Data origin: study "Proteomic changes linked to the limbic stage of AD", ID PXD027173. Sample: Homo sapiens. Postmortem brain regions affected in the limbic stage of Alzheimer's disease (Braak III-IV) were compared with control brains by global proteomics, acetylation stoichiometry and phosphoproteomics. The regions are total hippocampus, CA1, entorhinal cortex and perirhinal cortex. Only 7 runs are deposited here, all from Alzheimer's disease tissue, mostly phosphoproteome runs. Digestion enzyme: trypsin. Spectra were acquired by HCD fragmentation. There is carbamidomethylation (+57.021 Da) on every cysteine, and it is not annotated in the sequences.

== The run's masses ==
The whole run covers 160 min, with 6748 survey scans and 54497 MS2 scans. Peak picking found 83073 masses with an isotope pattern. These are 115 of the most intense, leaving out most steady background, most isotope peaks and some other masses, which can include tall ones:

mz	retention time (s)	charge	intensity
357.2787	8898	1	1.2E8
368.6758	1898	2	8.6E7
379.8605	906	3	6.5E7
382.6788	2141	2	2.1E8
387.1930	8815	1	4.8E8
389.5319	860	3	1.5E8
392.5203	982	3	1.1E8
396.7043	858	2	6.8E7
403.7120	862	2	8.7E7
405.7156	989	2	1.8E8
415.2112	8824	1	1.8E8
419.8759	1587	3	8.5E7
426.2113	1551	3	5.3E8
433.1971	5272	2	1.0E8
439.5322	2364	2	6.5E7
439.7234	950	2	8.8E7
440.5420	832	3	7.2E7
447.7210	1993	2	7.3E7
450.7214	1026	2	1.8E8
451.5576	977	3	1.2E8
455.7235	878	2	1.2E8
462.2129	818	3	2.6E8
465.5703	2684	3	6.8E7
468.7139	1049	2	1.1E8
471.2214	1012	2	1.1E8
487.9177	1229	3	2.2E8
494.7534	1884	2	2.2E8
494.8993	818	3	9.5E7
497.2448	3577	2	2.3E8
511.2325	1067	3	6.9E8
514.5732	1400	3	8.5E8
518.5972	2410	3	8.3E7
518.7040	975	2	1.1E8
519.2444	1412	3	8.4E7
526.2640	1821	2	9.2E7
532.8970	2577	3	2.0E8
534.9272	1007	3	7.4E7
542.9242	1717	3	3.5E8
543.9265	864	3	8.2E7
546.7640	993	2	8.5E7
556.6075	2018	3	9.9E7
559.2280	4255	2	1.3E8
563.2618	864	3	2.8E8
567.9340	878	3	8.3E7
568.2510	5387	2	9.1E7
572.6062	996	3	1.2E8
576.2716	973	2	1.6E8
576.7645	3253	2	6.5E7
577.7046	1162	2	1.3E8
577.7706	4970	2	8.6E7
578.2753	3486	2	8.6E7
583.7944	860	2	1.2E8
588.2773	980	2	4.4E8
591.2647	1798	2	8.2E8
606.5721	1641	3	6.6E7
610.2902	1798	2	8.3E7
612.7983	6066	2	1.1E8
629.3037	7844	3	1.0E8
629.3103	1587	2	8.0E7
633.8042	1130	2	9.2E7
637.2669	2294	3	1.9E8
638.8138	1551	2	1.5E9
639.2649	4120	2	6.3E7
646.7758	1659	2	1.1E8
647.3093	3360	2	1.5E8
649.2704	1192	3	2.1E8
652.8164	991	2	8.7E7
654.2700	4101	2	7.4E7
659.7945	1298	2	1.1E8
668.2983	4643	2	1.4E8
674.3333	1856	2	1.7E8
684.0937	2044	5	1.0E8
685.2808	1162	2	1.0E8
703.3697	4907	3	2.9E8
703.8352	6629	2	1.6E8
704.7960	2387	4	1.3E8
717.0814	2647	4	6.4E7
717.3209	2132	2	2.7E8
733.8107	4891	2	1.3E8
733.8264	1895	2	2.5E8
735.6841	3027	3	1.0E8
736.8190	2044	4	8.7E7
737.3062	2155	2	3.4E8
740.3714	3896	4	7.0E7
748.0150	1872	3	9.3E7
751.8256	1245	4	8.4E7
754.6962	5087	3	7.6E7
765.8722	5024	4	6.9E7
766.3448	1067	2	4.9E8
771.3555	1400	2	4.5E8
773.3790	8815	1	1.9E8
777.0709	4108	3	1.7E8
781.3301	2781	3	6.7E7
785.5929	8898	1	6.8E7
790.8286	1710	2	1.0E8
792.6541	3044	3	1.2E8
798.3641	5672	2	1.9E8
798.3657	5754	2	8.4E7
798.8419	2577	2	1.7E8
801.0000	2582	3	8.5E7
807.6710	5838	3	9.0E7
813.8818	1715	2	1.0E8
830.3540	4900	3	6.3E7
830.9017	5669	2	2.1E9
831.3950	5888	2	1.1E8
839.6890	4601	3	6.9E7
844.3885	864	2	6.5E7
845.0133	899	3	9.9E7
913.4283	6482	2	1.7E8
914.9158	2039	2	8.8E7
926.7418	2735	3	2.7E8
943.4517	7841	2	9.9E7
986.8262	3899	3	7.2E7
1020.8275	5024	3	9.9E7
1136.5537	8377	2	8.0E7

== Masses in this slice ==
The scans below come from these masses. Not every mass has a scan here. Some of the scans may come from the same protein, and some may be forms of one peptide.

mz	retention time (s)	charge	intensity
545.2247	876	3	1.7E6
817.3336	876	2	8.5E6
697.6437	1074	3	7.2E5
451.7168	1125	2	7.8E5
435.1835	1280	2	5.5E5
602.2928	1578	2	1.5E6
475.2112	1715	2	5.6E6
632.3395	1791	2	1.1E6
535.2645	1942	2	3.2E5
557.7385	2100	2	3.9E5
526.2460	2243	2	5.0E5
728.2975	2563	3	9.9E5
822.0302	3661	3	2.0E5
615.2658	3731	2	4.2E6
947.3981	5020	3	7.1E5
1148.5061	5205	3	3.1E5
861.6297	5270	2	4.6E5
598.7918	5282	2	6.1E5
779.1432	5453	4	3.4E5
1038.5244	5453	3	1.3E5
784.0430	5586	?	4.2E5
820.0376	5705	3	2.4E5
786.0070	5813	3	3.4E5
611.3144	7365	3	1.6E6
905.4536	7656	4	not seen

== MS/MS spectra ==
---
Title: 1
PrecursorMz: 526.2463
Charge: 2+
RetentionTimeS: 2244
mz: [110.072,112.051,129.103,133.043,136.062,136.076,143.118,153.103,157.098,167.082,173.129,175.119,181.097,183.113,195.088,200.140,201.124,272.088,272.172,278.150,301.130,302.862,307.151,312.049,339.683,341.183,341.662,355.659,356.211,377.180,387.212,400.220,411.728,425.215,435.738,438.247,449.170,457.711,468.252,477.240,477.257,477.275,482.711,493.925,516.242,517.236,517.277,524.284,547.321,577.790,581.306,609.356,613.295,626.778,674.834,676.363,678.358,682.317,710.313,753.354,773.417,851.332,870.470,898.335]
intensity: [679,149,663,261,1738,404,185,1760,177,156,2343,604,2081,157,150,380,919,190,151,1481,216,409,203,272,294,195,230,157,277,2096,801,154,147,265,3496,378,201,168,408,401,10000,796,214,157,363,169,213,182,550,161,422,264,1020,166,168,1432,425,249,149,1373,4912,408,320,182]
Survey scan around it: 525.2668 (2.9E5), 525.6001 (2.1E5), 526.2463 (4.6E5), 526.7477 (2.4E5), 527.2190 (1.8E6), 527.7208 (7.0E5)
Ranked matches: {"T[Phospho]PPESAITR": "99%"}
Peak annotations: 175.119 is y(1) | 181.097 is b(2)-H3PO4 | 278.150 is b(3)-H3PO4 | 387.212 is y(7) 2+ | 435.738 is y(8) 2+ | 477.257 is prec-H3PO4 2+ | 517.236 is prec-H2O 2+ | 547.321 is y(5) | 676.363 is y(6) | 773.417 is y(7) | 870.470 is y(8)

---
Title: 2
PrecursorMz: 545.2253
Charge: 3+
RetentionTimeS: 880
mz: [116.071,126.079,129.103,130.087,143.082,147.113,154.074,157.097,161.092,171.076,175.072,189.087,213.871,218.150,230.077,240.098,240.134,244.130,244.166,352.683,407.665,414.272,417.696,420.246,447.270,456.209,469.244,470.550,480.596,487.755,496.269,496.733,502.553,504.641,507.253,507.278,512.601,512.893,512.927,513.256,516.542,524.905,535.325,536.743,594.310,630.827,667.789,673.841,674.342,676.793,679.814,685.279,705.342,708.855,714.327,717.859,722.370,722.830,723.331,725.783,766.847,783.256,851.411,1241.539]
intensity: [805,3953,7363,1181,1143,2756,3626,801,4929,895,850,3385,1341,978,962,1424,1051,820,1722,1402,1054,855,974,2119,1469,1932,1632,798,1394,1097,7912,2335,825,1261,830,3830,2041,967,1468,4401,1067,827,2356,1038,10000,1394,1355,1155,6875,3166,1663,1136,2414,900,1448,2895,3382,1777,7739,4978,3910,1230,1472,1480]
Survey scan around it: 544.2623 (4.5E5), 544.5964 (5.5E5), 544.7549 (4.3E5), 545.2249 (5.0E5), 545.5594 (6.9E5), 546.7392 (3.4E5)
Ranked matches: {"NDKS[Phospho]EEEQSSSSVK": "99%"}
Peak annotations: 129.103 is y(1)-H2O | 130.087 is y(1)-NH3 | 147.113 is y(1) | 171.076 is b(3)-NH3 2+ | 230.077 is b(2) | 352.683 is y(7)-H2O 2+ | 407.665 is b(7)-H3PO4 2+ | 417.696 is y(8)-NH3 2+ | 420.246 is y(4) | 507.278 is y(5) | 594.310 is y(6) | 685.279 is b(6)-H3PO4 | 705.342 is y(7)-NH3 | 722.370 is y(7) | 783.256 is b(6) | 851.411 is y(8)

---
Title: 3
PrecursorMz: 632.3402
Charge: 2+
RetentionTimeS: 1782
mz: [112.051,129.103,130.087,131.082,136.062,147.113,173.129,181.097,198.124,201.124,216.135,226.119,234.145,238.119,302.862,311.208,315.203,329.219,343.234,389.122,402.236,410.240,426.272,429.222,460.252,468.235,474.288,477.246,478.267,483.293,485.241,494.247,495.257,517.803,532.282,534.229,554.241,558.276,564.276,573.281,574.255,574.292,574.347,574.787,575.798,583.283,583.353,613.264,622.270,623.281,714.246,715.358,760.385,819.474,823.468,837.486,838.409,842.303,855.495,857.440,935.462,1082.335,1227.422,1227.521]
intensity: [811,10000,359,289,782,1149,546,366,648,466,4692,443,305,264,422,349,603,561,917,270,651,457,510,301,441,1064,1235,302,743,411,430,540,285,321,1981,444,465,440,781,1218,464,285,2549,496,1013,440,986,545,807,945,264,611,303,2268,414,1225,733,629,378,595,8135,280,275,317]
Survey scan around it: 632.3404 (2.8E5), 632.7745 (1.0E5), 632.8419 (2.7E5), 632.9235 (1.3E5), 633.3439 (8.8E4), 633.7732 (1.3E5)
Ranked matches: {"ISKPGAVST[Phospho]PVK": "55%", "ISKPGAVS[Phospho]TPVK": "40%"}
The doubt is over which residue is modified.
Peak annotations (first sequence): 129.103 is y(1)-H2O | 130.087 is y(1)-NH3 | 147.113 is y(1) | 173.129 is a(2) | 201.124 is b(2) | 226.119 is int. PGA | 311.208 is b(3)-H2O | 329.219 is b(3) | 343.234 is y(3) | 426.272 is b(4) | 468.235 is y(9) 2+ | 483.293 is b(5) | 532.282 is y(10) 2+ | 575.798 is y(11) 2+ | 583.353 is prec-H3PO4 2+ | 823.468 is b(9)-H3PO4 | 837.486 is y(9)-H3PO4 | 838.409 is y(8) | 935.462 is y(9)

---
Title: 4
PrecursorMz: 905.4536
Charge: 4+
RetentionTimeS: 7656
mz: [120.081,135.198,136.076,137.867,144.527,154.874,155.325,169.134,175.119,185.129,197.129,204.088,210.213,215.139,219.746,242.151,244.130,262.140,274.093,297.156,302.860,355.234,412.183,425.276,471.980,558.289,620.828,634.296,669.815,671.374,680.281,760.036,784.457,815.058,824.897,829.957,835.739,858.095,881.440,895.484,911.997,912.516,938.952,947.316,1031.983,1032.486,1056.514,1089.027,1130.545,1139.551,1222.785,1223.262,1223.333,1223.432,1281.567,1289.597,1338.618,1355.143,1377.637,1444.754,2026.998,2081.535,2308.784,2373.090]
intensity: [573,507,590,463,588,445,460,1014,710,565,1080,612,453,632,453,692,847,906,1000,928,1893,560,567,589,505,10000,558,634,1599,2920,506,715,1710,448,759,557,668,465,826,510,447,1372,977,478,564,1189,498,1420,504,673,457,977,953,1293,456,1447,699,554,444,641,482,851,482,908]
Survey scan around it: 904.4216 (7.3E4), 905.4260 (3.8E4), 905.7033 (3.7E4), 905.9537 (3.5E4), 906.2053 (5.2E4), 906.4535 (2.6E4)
Ranked matches: not identified

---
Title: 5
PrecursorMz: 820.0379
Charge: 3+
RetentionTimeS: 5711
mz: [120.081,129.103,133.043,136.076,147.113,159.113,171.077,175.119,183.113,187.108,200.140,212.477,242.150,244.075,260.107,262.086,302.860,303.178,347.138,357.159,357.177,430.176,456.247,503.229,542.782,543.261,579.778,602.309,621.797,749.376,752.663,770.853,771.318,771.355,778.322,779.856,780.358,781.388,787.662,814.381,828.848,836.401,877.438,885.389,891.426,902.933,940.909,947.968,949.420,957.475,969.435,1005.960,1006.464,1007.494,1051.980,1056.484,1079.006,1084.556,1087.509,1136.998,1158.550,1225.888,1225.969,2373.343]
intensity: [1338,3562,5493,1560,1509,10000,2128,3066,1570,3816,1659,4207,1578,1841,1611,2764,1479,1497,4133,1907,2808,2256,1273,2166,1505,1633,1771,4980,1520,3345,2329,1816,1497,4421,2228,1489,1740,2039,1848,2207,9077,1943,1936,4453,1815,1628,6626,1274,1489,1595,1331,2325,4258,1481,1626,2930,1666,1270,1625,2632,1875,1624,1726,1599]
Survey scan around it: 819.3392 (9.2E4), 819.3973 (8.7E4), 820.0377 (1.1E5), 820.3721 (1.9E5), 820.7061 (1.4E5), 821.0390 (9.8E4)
Ranked matches: {"SVCTLQITDT[Phospho]TGSHQFPAMQR": "50%", "SVCTLQITDTT[Phospho]GSHQFPAMQR": "35%", "SVCTLQIT[Phospho]DTTGSHQFPAMQR": "10%"}
The doubt is over which residue is modified.
Peak annotations (first sequence): 120.081 is imm F | 133.043 is imm C(cam) | 159.113 is a(2) | 175.119 is y(1) | 187.108 is b(2) | 242.150 is int. LQ | 244.075 is int. CT-H2O | 260.107 is int. VC | 262.086 is int. CT | 303.178 is y(2) | 347.138 is b(3) | 430.176 is b(4)-H2O | 503.229 is int. CTLQ | 543.261 is b(5)-H2O | 579.778 is y(10) 2+ | 602.309 is y(5) | 749.376 is y(6) | 778.322 is y(13) 2+ | 779.856 is y(14)-H3PO4 2+ | 780.358 is y(14)-H3PO4 2+ isotope | 828.848 is y(14) 2+ | 836.401 is y(15)-H3PO4 2+ | 877.438 is y(7) | 885.389 is y(15) 2+ | 940.909 is y(16)-NH3 2+ | 949.420 is y(16) 2+ | 1005.960 is y(17) 2+ | 1006.464 is y(17) 2+ isotope | 1007.494 is y(18)-H3PO4 2+ | 1056.484 is y(18) 2+ | 1087.509 is y(19)-H3PO4 2+ | 1158.550 is y(10)

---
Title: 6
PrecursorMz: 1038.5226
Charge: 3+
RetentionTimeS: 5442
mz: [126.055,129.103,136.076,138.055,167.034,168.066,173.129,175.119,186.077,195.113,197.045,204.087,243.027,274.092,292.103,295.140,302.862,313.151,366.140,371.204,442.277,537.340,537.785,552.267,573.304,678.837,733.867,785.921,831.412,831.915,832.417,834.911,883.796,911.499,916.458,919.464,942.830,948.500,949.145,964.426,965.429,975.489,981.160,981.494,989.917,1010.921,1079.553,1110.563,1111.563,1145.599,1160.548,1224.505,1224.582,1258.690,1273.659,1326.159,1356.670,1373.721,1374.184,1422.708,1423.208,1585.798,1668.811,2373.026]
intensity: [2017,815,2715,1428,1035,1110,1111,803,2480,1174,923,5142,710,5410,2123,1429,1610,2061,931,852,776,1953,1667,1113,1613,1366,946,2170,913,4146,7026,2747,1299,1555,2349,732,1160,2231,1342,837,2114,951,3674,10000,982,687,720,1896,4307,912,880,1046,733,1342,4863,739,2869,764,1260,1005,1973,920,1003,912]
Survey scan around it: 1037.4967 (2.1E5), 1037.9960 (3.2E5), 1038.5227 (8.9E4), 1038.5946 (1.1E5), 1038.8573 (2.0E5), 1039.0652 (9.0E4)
Ranked matches: {"ATPPPPPLPSQYAQPSQPVTSAS[Phospho]LHIHSK": "35%", "ATPPPPPLPSQYAQPSQPVTS[Phospho]ASLHIHSK": "15%", "ATPPPPPLPSQYAQPSQPVT[Phospho]SASLHIHSK": "5%"}
The doubt is over which residue is modified.
Peak annotations (first sequence): 129.103 is y(1)-H2O | 136.076 is imm Y | 371.204 is y(3) | 678.837 is y(12) 2+ | 733.867 is y(13)-H2O 2+ | 785.921 is y(15)-H3PO4 2+ | 834.911 is y(15) 2+ | 981.160 is y(27) 3+ | 981.494 is y(27) 3+ isotope | 1160.548 is y(10) | 1258.690 is y(12)-H3PO4 | 1356.670 is y(12) | 1373.721 is y(26)-H3PO4 2+ | 1374.184 is y(25) 2+ | 1422.708 is y(26) 2+ | 1423.208 is y(26) 2+ isotope | 1668.811 is y(15)

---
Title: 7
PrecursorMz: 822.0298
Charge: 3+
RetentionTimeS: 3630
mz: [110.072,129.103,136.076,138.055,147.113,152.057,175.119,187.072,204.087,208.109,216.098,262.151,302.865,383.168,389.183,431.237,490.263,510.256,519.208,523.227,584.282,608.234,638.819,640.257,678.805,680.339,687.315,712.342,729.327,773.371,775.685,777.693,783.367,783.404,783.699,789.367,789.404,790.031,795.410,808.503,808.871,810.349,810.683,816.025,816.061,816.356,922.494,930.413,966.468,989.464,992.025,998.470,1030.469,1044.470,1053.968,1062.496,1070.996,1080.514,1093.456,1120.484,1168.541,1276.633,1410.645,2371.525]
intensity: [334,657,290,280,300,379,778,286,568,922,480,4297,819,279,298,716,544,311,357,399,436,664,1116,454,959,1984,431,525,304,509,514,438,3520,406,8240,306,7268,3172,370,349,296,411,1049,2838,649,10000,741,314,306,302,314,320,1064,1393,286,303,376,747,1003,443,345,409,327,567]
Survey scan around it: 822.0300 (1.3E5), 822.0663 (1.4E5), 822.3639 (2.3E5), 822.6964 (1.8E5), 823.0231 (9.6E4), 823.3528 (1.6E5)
Ranked matches: {"QPYPSRPPFDNQHS[Phospho]QDLDSR": "90%"}
Peak annotations: 110.072 is imm H | 136.076 is imm Y | 175.119 is y(1) | 208.109 is b(2)-H2O | 262.151 is y(2) | 389.183 is b(3) | 490.263 is y(4) | 519.208 is y(8) 2+ | 584.282 is b(10)-H2O 2+ | 640.257 is y(10) 2+ | 712.342 is b(6)-NH3 | 789.367 is prec-H3PO4 3+ | 816.025 is prec-H2O 3+ | 816.356 is prec-NH3 3+ | 989.464 is y(17)-H3PO4 2+ | 1070.996 is y(18)-H3PO4 2+ | 1093.456 is b(18)-NH3 2+ | 1168.541 is b(10)-NH3 | 1410.645 is b(12)-NH3

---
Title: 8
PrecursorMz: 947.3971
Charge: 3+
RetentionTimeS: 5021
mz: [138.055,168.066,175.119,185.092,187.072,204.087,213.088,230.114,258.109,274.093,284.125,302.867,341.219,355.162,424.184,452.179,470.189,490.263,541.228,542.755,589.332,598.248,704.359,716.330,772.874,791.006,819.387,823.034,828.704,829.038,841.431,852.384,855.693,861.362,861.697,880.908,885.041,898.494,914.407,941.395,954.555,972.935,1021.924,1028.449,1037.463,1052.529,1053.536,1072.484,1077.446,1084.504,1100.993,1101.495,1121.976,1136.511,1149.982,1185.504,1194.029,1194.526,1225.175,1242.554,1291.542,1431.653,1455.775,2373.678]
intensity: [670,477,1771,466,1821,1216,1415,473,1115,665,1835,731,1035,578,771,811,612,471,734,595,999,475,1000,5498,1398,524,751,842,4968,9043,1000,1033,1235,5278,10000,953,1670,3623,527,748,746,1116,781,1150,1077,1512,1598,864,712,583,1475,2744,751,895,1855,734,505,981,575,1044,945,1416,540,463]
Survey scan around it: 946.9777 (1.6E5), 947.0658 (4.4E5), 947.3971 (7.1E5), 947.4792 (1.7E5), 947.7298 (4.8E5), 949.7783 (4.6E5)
Ranked matches: {"ADAPDAGAQSDSELPSY[Phospho]HQN[Deamidated]DVSLDR with an M+1 precursor": "90%"}
Peak annotations: 175.119 is y(1) | 187.072 is b(2) | 230.114 is a(3) | 258.109 is b(3) | 284.125 is int. DAP | 355.162 is b(4) | 452.179 is b(5)-H2O | 470.189 is b(5) | 490.263 is y(4) | 541.228 is b(6) | 542.755 is y(9) 2+ | 589.332 is y(5) | 598.248 is b(7) | 704.359 is y(6) | 819.387 is y(7) | 861.362 is y(23) 3+ | 861.697 is y(23) 3+ isotope | 885.041 is y(24) 3+ | 914.407 is prec-H3PO4 3+ | 941.395 is prec-NH3 3+ | 1021.924 is y(17) 2+ | 1077.446 is y(18)-NH3 2+ | 1084.504 is y(9) | 1149.982 is y(20) 2+ | 1185.504 is y(21) 2+ | 1291.542 is y(23) 2+

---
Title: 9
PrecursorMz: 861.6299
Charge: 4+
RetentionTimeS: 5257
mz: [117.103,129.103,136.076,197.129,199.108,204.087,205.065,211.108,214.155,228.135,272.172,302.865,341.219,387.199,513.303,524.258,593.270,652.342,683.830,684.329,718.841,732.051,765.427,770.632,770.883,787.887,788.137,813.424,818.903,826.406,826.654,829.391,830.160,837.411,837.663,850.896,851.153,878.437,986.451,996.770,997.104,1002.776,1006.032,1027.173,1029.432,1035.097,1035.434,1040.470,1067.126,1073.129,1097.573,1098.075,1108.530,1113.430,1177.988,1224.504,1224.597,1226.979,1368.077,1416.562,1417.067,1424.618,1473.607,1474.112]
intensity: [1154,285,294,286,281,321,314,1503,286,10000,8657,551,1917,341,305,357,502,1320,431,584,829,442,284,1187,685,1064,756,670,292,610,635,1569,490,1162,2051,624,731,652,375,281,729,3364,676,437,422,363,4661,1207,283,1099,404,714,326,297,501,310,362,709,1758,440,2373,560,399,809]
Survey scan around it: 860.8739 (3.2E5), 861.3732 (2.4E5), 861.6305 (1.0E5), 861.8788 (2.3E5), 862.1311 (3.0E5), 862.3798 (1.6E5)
Ranked matches: {"VQIPVSRPDPEPVSDNEEDSY[Phospho]DEEIHDPR": "20%", "VQIPVSRPDPEPVS[Phospho]DNEEDSYDEEIHDPR": "20%", "VQIPVSRPDPEPVSDNEEDS[Phospho]YDEEIHDPR": "15%"}
The doubt is over which residue is modified.
Peak annotations (first sequence): 136.076 is imm Y | 211.108 is b(2)-NH3 | 228.135 is b(2) | 272.172 is y(2) | 341.219 is b(3) | 387.199 is y(3) | 524.258 is y(4) | 652.342 is int. PVSRPD | 1035.097 is y(26) 3+ | 1113.430 is y(18) 2+

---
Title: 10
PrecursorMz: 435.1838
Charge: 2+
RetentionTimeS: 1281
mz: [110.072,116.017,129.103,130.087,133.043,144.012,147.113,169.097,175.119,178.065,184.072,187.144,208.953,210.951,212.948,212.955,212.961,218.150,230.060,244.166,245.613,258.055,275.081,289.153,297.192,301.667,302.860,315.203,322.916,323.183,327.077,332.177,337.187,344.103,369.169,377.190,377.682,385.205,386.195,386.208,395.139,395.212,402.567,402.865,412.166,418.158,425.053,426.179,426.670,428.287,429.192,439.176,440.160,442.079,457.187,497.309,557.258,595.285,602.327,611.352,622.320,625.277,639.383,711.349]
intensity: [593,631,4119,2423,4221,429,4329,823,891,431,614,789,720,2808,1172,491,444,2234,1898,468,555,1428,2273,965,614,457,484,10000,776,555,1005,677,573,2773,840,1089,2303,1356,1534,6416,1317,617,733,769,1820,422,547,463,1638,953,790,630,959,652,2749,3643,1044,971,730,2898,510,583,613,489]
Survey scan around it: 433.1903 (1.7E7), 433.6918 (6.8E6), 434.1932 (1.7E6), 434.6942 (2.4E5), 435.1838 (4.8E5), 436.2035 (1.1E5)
Ranked matches: {"CNS[Phospho]LPAK": "99%"}
Peak annotations: 129.103 is y(1)-H2O | 130.087 is y(1)-NH3 | 133.043 is a(1) | 147.113 is y(1) | 169.097 is int. PA | 218.150 is y(2) | 258.055 is b(2)-NH3 | 275.081 is b(2) | 297.192 is y(3)-H2O | 315.203 is y(3) | 344.103 is b(3)-H3PO4 | 386.195 is prec-H3PO4 2+ | 425.053 is b(3)-NH3 | 426.179 is prec-H2O 2+ | 426.670 is prec-NH3 2+ | 428.287 is y(4) | 442.079 is b(3) | 457.187 is b(4)-H3PO4 | 497.309 is y(5)-H3PO4 | 595.285 is y(5) | 611.352 is y(6)-H3PO4 | 625.277 is b(6)-H3PO4

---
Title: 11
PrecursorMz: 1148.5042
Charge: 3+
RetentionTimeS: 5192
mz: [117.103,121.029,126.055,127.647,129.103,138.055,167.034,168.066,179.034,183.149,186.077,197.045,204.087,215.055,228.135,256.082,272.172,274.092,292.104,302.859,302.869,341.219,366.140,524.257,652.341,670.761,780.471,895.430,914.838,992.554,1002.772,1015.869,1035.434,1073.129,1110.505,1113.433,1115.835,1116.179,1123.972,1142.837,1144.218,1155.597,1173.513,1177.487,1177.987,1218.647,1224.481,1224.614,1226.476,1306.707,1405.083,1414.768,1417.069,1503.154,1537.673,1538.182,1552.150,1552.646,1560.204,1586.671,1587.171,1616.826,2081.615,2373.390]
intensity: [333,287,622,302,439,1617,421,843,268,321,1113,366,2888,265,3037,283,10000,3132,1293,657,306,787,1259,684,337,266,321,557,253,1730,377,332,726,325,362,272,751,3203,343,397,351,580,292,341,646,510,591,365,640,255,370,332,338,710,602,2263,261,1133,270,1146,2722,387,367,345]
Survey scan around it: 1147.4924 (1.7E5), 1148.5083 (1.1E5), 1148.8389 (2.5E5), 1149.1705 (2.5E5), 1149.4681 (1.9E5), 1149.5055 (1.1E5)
Ranked matches: {"VQIPVSRPDPEPVSDNEEDS[Phospho]YDEEIHDPR": "90%"}
Peak annotations: 228.135 is b(2) | 272.172 is y(2) | 341.219 is b(3) | 524.257 is y(4) | 652.341 is int. PVSRPD | 670.761 is y(10) 2+ | 780.471 is b(7) | 895.430 is y(7) | 992.554 is b(9) | 1113.433 is y(18) 2+ | 1115.835 is prec-H3PO4 3+ | 1142.837 is prec-NH3 3+ | 1173.513 is y(9) | 1177.487 is y(20)-H3PO4 2+ | 1177.987 is y(20)-H3PO4 2+ isotope | 1218.647 is b(11) | 1226.476 is y(20) 2+ | 1405.083 is y(24)-H3PO4 2+ | 1414.768 is b(13) | 1503.154 is y(26)-H3PO4 2+ | 1537.673 is b(27)-H3PO4 2+ | 1552.150 is y(26) 2+ | 1586.671 is b(27) 2+ | 1587.171 is b(27) 2+ isotope | 1616.826 is b(15)

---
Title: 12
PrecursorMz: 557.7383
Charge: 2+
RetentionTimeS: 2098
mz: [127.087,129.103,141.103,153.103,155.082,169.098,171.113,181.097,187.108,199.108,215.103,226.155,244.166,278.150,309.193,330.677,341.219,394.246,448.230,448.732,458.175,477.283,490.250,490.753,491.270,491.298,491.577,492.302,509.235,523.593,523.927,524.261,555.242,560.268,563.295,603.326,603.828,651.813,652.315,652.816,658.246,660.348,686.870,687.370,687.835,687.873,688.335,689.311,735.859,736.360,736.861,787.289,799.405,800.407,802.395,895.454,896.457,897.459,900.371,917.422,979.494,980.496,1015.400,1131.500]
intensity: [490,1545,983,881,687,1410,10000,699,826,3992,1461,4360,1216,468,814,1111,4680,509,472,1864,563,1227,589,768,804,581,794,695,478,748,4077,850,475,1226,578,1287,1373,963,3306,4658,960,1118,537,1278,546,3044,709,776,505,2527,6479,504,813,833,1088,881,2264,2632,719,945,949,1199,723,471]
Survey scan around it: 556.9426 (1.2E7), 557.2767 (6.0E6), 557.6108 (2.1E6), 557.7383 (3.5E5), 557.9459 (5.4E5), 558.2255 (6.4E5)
Ranked matches: none found

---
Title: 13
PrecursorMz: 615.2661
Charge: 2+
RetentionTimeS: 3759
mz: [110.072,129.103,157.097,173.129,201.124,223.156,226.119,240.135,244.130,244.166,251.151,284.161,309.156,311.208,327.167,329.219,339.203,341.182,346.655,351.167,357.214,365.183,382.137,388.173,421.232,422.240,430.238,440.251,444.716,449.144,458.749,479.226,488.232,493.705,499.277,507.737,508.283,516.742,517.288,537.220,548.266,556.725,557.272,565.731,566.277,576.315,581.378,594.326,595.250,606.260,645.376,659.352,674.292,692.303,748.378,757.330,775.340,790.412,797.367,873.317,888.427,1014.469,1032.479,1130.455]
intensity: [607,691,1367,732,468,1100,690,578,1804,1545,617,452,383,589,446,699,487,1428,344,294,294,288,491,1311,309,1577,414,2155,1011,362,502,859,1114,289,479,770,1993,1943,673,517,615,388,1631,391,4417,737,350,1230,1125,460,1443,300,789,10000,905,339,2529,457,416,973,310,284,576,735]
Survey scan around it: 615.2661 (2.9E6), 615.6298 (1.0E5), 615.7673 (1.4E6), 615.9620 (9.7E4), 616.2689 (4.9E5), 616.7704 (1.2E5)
Ranked matches: {"VGSLT[Phospho]PPSS[Phospho]PK": "85%", "VGSLT[Phospho]PPS[Phospho]SPK": "15%"}
The doubt is over which residue is modified.
Peak annotations (first sequence): 129.103 is a(2) | 157.097 is b(2) | 173.129 is int. SL-CO | 201.124 is int. SL | 226.119 is b(3)-H2O | 244.130 is b(3) | 244.166 is y(2) | 329.219 is a(4) | 339.203 is b(4)-H2O | 346.655 is y(6) 2+ | 357.214 is b(4) | 382.137 is int. SLT[Phospho] | 388.173 is y(7)-H3PO4 2+ | 440.251 is b(5)-H3PO4 | 444.716 is y(8)-H3PO4 2+ | 449.144 is int. PPSS[Phospho] | 488.232 is y(9)-H3PO4 2+ | 493.705 is y(8) 2+ | 516.742 is y(10)-H3PO4 2+ | 537.220 is y(9) 2+ | 556.725 is y(10)-H2O 2+ | 565.731 is y(10) 2+ | 566.277 is prec-H3PO4 2+ | 594.326 is y(6)-H3PO4 | 595.250 is y(5) | 606.260 is prec-H2O 2+ | 674.292 is y(6)-H2O | 692.303 is y(6) | 775.340 is y(7)-H3PO4 | 873.317 is y(7) | 888.427 is y(8)-H3PO4 | 1032.479 is y(10)-H3PO4 | 1130.455 is y(10)

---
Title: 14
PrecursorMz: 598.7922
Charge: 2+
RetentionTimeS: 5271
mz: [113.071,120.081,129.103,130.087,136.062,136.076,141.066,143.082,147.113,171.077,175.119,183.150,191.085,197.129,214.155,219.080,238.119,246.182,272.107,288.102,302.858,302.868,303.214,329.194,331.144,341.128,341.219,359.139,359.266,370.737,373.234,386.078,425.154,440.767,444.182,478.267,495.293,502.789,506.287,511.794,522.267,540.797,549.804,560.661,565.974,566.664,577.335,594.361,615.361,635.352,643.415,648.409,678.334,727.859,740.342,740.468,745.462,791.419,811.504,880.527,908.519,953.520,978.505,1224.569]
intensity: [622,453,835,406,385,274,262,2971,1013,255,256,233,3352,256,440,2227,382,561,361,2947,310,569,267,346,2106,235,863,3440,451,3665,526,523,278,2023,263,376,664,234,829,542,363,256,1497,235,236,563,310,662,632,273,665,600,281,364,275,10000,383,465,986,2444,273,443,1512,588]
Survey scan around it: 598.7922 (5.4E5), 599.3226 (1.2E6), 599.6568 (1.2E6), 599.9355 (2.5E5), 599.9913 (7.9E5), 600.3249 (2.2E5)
Ranked matches: {"SMS[Phospho]APGNLLVK": "99%"}
Peak annotations: 129.103 is y(1)-H2O | 130.087 is y(1)-NH3 | 147.113 is y(1) | 191.085 is a(2) | 219.080 is b(2) | 246.182 is y(2) | 288.102 is b(3)-H3PO4 | 341.219 is int. NLL | 359.139 is b(4)-H3PO4 | 359.266 is y(3) | 370.737 is y(7) 2+ | 386.078 is b(3) | 440.767 is y(9)-H3PO4 2+ | 495.293 is int. PGNLL | 506.287 is y(10)-H3PO4 2+ | 549.804 is prec-H3PO4 2+ | 594.361 is int. PGNLLV | 643.415 is y(6) | 740.342 is b(8)-H3PO4 | 740.468 is y(7) | 811.504 is y(8) | 880.527 is y(9)-H3PO4 | 978.505 is y(9)

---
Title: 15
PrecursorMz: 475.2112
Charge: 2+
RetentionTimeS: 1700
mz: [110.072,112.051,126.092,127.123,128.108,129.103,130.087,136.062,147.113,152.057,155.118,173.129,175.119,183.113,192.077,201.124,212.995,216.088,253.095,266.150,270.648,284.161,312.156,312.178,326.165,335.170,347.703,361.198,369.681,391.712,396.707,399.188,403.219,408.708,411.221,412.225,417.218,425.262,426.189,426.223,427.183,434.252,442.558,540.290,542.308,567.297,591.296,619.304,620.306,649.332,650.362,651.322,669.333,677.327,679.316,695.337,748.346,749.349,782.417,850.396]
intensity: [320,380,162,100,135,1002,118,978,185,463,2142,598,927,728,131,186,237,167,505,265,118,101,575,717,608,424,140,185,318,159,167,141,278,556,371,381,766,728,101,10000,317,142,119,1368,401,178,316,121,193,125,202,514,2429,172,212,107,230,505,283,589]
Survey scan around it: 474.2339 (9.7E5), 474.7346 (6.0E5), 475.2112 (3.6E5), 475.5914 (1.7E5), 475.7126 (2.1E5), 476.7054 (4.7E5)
Ranked matches: {"S[Phospho]IEDLHR": "90%", "S[Phospho]LEDIHR": "5%"}
These differ only by I and L, which have the same mass.
Peak annotations (first sequence): 110.072 is imm H | 175.119 is y(1) | 183.113 is b(2)-H3PO4 | 253.095 is a(2) | 270.648 is y(4) 2+ | 312.156 is b(3)-H3PO4 | 312.178 is y(2) | 326.165 is y(5)-H2O 2+ | 335.170 is y(5) 2+ | 391.712 is y(6) 2+ | 425.262 is y(3) | 426.223 is prec-H3PO4 2+ | 427.183 is b(4)-H3PO4 | 540.290 is y(4) | 651.322 is y(5)-H2O | 669.333 is y(5) | 677.327 is b(6)-H3PO4 | 782.417 is y(6)

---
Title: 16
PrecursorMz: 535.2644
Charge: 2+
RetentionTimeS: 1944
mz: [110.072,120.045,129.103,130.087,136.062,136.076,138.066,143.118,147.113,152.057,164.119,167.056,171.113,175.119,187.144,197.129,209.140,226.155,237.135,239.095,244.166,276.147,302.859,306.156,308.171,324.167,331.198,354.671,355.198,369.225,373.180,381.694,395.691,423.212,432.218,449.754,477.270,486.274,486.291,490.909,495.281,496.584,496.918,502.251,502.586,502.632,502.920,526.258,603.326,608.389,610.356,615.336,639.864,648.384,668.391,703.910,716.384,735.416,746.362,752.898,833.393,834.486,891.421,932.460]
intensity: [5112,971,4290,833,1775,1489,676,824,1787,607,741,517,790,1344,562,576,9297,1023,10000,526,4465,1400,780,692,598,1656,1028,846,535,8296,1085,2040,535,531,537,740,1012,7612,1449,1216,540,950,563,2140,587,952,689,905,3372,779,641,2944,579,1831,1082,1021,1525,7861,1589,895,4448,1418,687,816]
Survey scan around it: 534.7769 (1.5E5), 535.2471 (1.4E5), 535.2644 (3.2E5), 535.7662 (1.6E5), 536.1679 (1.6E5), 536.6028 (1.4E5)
Ranked matches: {"HVSPVT[Phospho]PPR": "99%"}
Peak annotations: 110.072 is imm H | 175.119 is y(1) | 197.129 is int. PV | 209.140 is a(2) | 237.135 is b(2) | 306.156 is b(3)-H2O | 324.167 is b(3) | 369.225 is y(3) | 486.274 is prec-H3PO4 2+ | 526.258 is prec-H2O 2+ | 603.326 is b(6)-H3PO4 | 648.384 is y(6)-H3PO4 | 735.416 is y(7)-H3PO4 | 746.362 is y(6) | 833.393 is y(7) | 834.486 is y(8)-H3PO4 | 932.460 is y(8)

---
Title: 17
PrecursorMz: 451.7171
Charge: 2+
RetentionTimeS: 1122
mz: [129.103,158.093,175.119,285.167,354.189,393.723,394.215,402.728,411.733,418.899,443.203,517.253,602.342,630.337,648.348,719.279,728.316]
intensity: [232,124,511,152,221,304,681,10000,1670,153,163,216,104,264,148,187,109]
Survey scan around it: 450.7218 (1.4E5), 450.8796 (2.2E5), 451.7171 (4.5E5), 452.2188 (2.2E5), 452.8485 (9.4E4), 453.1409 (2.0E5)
Ranked matches: {"RGACPDAR": "40%"}
Peak annotations: 158.093 is y(1)-NH3 | 175.119 is y(1) | 285.167 is b(3) | 443.203 is prec-NH3 2+ | 728.316 is b(7)

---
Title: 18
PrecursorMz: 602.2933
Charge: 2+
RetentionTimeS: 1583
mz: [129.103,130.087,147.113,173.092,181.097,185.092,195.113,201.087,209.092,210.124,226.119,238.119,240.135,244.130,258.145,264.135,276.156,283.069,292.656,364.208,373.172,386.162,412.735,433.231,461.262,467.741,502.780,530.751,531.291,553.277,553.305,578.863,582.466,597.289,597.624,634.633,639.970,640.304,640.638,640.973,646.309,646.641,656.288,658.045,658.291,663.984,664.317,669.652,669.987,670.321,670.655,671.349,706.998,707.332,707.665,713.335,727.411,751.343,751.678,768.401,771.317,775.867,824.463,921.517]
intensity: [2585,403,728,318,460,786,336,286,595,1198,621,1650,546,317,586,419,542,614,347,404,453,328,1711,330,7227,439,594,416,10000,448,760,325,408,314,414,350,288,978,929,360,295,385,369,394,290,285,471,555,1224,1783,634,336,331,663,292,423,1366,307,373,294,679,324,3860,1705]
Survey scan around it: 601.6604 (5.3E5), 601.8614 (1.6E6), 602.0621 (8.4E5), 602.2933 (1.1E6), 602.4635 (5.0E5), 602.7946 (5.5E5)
Ranked matches: {"TT[Phospho]PPPAVQGQK": "60%", "T[Phospho]TPPPAVQGQK": "10%"}
The doubt is over which residue is modified.
Peak annotations (first sequence): 129.103 is y(1)-H2O | 130.087 is y(1)-NH3 | 147.113 is y(1) | 185.092 is b(2)-H3PO4 | 258.145 is y(2)-NH3 | 283.069 is b(2) | 364.208 is y(7) 2+ | 412.735 is y(8) 2+ | 461.262 is y(9) 2+ | 502.780 is y(10)-H3PO4 2+ | 553.305 is prec-H3PO4 2+ | 727.411 is y(7) | 824.463 is y(8) | 921.517 is y(9)

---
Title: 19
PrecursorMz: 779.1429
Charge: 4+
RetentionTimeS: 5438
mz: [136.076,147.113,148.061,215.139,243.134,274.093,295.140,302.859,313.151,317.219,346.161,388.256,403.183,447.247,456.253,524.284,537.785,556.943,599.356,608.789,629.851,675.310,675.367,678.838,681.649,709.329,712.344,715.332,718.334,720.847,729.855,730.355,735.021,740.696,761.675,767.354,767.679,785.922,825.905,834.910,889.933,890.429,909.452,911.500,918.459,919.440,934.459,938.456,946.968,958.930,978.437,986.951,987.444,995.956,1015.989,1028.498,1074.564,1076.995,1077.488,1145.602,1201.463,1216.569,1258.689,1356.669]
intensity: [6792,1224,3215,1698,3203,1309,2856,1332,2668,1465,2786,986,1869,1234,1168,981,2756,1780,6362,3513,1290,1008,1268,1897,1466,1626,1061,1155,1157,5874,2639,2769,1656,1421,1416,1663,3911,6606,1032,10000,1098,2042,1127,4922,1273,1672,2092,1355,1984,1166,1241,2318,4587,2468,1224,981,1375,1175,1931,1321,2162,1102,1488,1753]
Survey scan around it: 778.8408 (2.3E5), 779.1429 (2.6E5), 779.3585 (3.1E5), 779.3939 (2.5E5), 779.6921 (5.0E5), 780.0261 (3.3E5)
Ranked matches: {"ATPPPPPLPSQYAQPSQPVTSASLHIHS[Phospho]K": "20%", "ATPPPPPLPSQYAQPSQPVTS[Phospho]ASLHIHSK": "15%", "ATPPPPPLPSQYAQPSQPVTSAS[Phospho]LHIHSK": "15%", "ATPPPPPLPSQYAQPSQPVT[Phospho]SASLHIHSK": "10%"}
The doubt is over which residue is modified.
Peak annotations (first sequence): 136.076 is imm Y | 147.113 is y(1) | 295.140 is int. PSQ-H2O | 313.151 is int. PSQ | 556.943 is y(15) 3+ | 599.356 is int. PPPPPL | 629.851 is y(12)-H3PO4 2+ | 675.310 is int. PSQYAQ | 678.838 is y(12) 2+ | 785.922 is y(15)-H3PO4 2+ | 825.905 is y(15)-H2O 2+ | 834.910 is y(15) 2+ | 889.933 is y(16)-H2O 2+ | 890.429 is y(16)-NH3 2+ | 934.459 is y(17) 2+ | 1015.989 is y(18) 2+ | 1258.689 is y(12)-H3PO4 | 1356.669 is y(12)

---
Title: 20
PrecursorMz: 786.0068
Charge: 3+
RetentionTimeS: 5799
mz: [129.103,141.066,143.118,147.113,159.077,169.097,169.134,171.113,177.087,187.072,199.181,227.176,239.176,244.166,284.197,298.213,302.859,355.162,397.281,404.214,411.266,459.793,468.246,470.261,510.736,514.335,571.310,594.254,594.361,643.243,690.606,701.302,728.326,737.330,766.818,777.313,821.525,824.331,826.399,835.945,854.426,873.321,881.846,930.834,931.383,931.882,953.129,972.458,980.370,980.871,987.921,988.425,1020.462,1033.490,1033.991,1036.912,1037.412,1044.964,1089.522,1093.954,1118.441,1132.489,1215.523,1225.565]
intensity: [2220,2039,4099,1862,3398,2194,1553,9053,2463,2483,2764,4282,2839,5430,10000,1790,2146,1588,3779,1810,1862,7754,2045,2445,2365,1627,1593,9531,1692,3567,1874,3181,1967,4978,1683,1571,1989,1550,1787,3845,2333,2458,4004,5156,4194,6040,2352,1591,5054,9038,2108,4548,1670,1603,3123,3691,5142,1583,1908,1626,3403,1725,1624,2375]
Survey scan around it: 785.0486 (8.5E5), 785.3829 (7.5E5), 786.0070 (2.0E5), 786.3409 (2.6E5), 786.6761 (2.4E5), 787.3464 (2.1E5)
Ranked matches: {"VAILVDDMADT[Phospho]CGTICHAADK": "98%"}
Peak annotations: 129.103 is y(1)-H2O | 143.118 is a(2) | 147.113 is y(1) | 171.113 is b(2) | 284.197 is b(3) | 298.213 is int. AIL | 397.281 is b(4) | 404.214 is y(4) | 701.302 is y(6) | 766.818 is y(14)-H3PO4 2+ | 824.331 is y(15)-H3PO4 2+ | 873.321 is y(15) 2+ | 881.846 is y(16)-H3PO4 2+ | 930.834 is y(16) 2+ | 931.383 is y(17)-H3PO4 2+ | 931.882 is y(17)-H3PO4 2+ isotope | 972.458 is y(9) | 980.370 is y(17) 2+ | 980.871 is y(17) 2+ isotope | 987.921 is y(18)-H3PO4 2+ | 988.425 is y(18)-H3PO4 2+ isotope | 1036.912 is y(18) 2+ | 1037.412 is y(18) 2+ isotope | 1132.489 is y(10) | 1215.523 is y(11)-H3PO4

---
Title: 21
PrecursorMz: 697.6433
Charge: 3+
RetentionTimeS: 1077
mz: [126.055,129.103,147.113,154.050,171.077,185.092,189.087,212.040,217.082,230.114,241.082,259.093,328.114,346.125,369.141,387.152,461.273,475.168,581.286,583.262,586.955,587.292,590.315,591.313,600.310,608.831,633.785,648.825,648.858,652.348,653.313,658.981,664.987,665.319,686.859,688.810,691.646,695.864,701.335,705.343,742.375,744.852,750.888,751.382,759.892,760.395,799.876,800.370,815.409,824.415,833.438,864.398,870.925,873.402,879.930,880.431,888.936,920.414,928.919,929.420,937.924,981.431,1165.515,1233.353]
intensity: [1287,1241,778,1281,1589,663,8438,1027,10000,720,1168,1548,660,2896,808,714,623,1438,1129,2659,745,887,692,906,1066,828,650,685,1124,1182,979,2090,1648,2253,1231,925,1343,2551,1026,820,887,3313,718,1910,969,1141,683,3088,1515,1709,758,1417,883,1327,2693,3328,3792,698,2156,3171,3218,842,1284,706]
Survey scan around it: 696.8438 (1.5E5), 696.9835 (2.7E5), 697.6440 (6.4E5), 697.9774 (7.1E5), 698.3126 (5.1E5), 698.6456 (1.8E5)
Ranked matches: {"SEEEQSSSS[Phospho]VKKDETNVK": "45%", "SEEEQSSS[Phospho]SVKKDETNVK": "45%", "SEEEQSS[Phospho]SSVKKDETNVK": "5%"}
The doubt is over which residue is modified.
Peak annotations (first sequence): 129.103 is y(1)-H2O | 147.113 is y(1) | 189.087 is a(2) | 217.082 is b(2) | 241.082 is int. EE-H2O | 259.093 is int. EE | 328.114 is b(3)-H2O | 346.125 is b(3) | 369.141 is int. EEQ-H2O | 387.152 is int. EEQ | 461.273 is y(4) | 475.168 is b(4) | 590.315 is y(5) | 608.831 is y(11)-H3PO4 2+ | 652.348 is y(12)-H3PO4 2+ | 664.987 is prec-H3PO4 3+ | 665.319 is prec-H3PO4 3+ isotope | 691.646 is prec-H2O 3+ | 695.864 is y(13)-H3PO4 2+ | 701.335 is y(12) 2+ | 705.343 is y(6) | 744.852 is y(13) 2+ | 759.892 is y(14)-H3PO4 2+ | 760.395 is y(14)-H3PO4 2+ isotope | 799.876 is y(14)-H2O 2+ | 800.370 is y(14)-NH3 2+ | 824.415 is y(15)-H3PO4 2+ | 833.438 is y(7) | 864.398 is y(15)-H2O 2+ | 873.402 is y(15) 2+ | 888.936 is y(16)-H3PO4 2+ | 928.919 is y(16)-H2O 2+ | 929.420 is y(16)-H2O 2+ isotope | 937.924 is y(16) 2+

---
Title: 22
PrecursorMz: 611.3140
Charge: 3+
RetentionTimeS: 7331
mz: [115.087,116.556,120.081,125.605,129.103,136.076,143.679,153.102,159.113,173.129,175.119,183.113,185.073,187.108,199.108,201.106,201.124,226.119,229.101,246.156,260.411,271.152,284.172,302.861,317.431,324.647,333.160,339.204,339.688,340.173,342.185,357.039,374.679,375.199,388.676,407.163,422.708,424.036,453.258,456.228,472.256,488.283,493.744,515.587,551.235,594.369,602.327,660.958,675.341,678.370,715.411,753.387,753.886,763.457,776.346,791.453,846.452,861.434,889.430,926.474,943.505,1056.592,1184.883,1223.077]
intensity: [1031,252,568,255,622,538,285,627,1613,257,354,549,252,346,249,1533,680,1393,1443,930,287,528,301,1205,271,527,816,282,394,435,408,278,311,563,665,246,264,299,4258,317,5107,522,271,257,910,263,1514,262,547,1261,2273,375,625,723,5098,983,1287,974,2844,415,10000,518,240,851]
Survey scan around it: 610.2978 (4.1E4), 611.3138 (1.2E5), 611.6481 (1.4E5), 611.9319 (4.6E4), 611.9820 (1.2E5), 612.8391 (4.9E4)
Ranked matches: {"RNS[Phospho]LPQIPMLNLEAR": "99%"}
Peak annotations: 175.119 is y(1) | 201.106 is int. PM-CO | 226.119 is int. PQ | 229.101 is int. PM | 246.156 is y(2) | 271.152 is b(2) | 324.647 is b(5) 2+ | 339.204 is int. LPQ | 339.688 is b(6)-H3PO4 2+ | 340.173 is b(3)-H3PO4 | 342.185 is int. IPM | 375.199 is y(3) | 388.676 is b(6) 2+ | 453.258 is b(4)-H3PO4 | 456.228 is int. PMLN | 472.256 is y(8) 2+ | 488.283 is y(4) | 493.744 is b(8) 2+ | 551.235 is b(4) | 602.327 is y(5) | 678.370 is b(6)-H3PO4 | 715.411 is y(6) | 776.346 is b(6) | 791.453 is b(7)-H3PO4 | 846.452 is y(7) | 861.434 is a(7) | 889.430 is b(7) | 926.474 is y(8)-NH3 | 943.505 is y(8) | 1056.592 is y(9)

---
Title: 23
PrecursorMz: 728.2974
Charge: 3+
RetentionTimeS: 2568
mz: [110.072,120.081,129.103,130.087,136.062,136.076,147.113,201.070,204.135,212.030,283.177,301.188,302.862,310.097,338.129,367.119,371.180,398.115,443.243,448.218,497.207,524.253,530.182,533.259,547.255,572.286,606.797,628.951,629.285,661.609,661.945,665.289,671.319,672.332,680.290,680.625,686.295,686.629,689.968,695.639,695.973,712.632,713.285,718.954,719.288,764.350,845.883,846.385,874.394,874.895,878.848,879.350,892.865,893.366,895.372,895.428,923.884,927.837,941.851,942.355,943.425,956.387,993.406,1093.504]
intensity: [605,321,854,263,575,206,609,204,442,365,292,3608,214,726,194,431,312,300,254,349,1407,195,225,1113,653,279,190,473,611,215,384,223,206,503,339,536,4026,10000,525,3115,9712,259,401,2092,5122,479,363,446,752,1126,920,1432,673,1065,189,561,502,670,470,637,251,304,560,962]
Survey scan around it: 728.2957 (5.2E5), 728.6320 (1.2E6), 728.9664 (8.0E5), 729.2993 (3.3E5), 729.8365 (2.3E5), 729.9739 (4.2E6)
Ranked matches: no reliable match

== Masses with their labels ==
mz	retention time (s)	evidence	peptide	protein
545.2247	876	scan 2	NDKS[Phospho]EEEQSSSSVK	HNRNPC
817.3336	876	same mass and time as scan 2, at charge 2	NDKS[Phospho]EEEQSSSSVK	HNRNPC
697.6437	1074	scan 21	SEEEQSSSS[Phospho]VKKDETNVK (site uncertain)	HNRNPC
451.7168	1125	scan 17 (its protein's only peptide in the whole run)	RGACPDAR (only a guess)	ASB10, if the peptide is right (rests on one peptide)
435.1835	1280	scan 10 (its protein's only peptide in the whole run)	CNS[Phospho]LPAK	VPS29 (rests on one peptide)
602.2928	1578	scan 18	TT[Phospho]PPPAVQGQK (uncertain)	AAK1, if the peptide is right
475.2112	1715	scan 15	S[Phospho]IEDLHR	FMNL2 (or a close relative)
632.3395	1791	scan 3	ISKPGAVST[Phospho]PVK (site uncertain)	TJP1
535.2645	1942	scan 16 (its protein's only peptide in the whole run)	HVSPVT[Phospho]PPR	ADAM9 (rests on one peptide)
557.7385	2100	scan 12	unassigned	-
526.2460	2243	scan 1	T[Phospho]PPESAITR	TJP1
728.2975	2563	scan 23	unassigned	-
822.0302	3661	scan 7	QPYPSRPPFDNQHS[Phospho]QDLDSR	TJP1
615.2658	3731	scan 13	VGSLT[Phospho]PPSS[Phospho]PK (site uncertain)	AAK1
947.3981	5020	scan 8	ADAPDAGAQSDSELPSY[Phospho]HQN[Deamidated]DVSLDR with an M+1 precursor	GBF1
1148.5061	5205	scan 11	VQIPVSRPDPEPVSDNEEDS[Phospho]YDEEIHDPR	TJP1
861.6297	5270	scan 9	VQIPVSRPDPEPVSDNEEDSY[Phospho]DEEIHDPR (only a guess)	TJP1, if the peptide is right
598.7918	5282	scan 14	SMS[Phospho]APGNLLVK	CAMKK1
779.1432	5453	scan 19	ATPPPPPLPSQYAQPSQPVTSASLHIHS[Phospho]K (only a guess)	TJP1, if the peptide is right
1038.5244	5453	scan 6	ATPPPPPLPSQYAQPSQPVTSAS[Phospho]LHIHSK (only a guess)	TJP1, if the peptide is right
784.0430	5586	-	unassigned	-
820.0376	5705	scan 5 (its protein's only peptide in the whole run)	SVCTLQITDT[Phospho]TGSHQFPAMQR (site uncertain)	DIRAS1 (rests on one peptide)
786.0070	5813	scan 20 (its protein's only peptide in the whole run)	VAILVDDMADT[Phospho]CGTICHAADK	PRPS1 (or a close relative) (rests on one peptide)
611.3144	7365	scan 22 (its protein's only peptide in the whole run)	RNS[Phospho]LPQIPMLNLEAR	PTK2B (rests on one peptide)
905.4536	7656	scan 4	unassigned	-

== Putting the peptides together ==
- Scans 1, 3, 7 and 11: 4 peptides of Tight junction protein 1 (TJP1, Q07157). These scans cover residues 112-140, 346-357, 868-876 and 1098-1117 of its 1748 residues. Scans 6, 9 and 19 may belong here too.
- Scans 2 and 21: 2 peptides of Heterogeneous nuclear ribonucleoproteins C1/C2 (HNRNPC, P07910). These scans cover residues 230-250 of its 306 residues.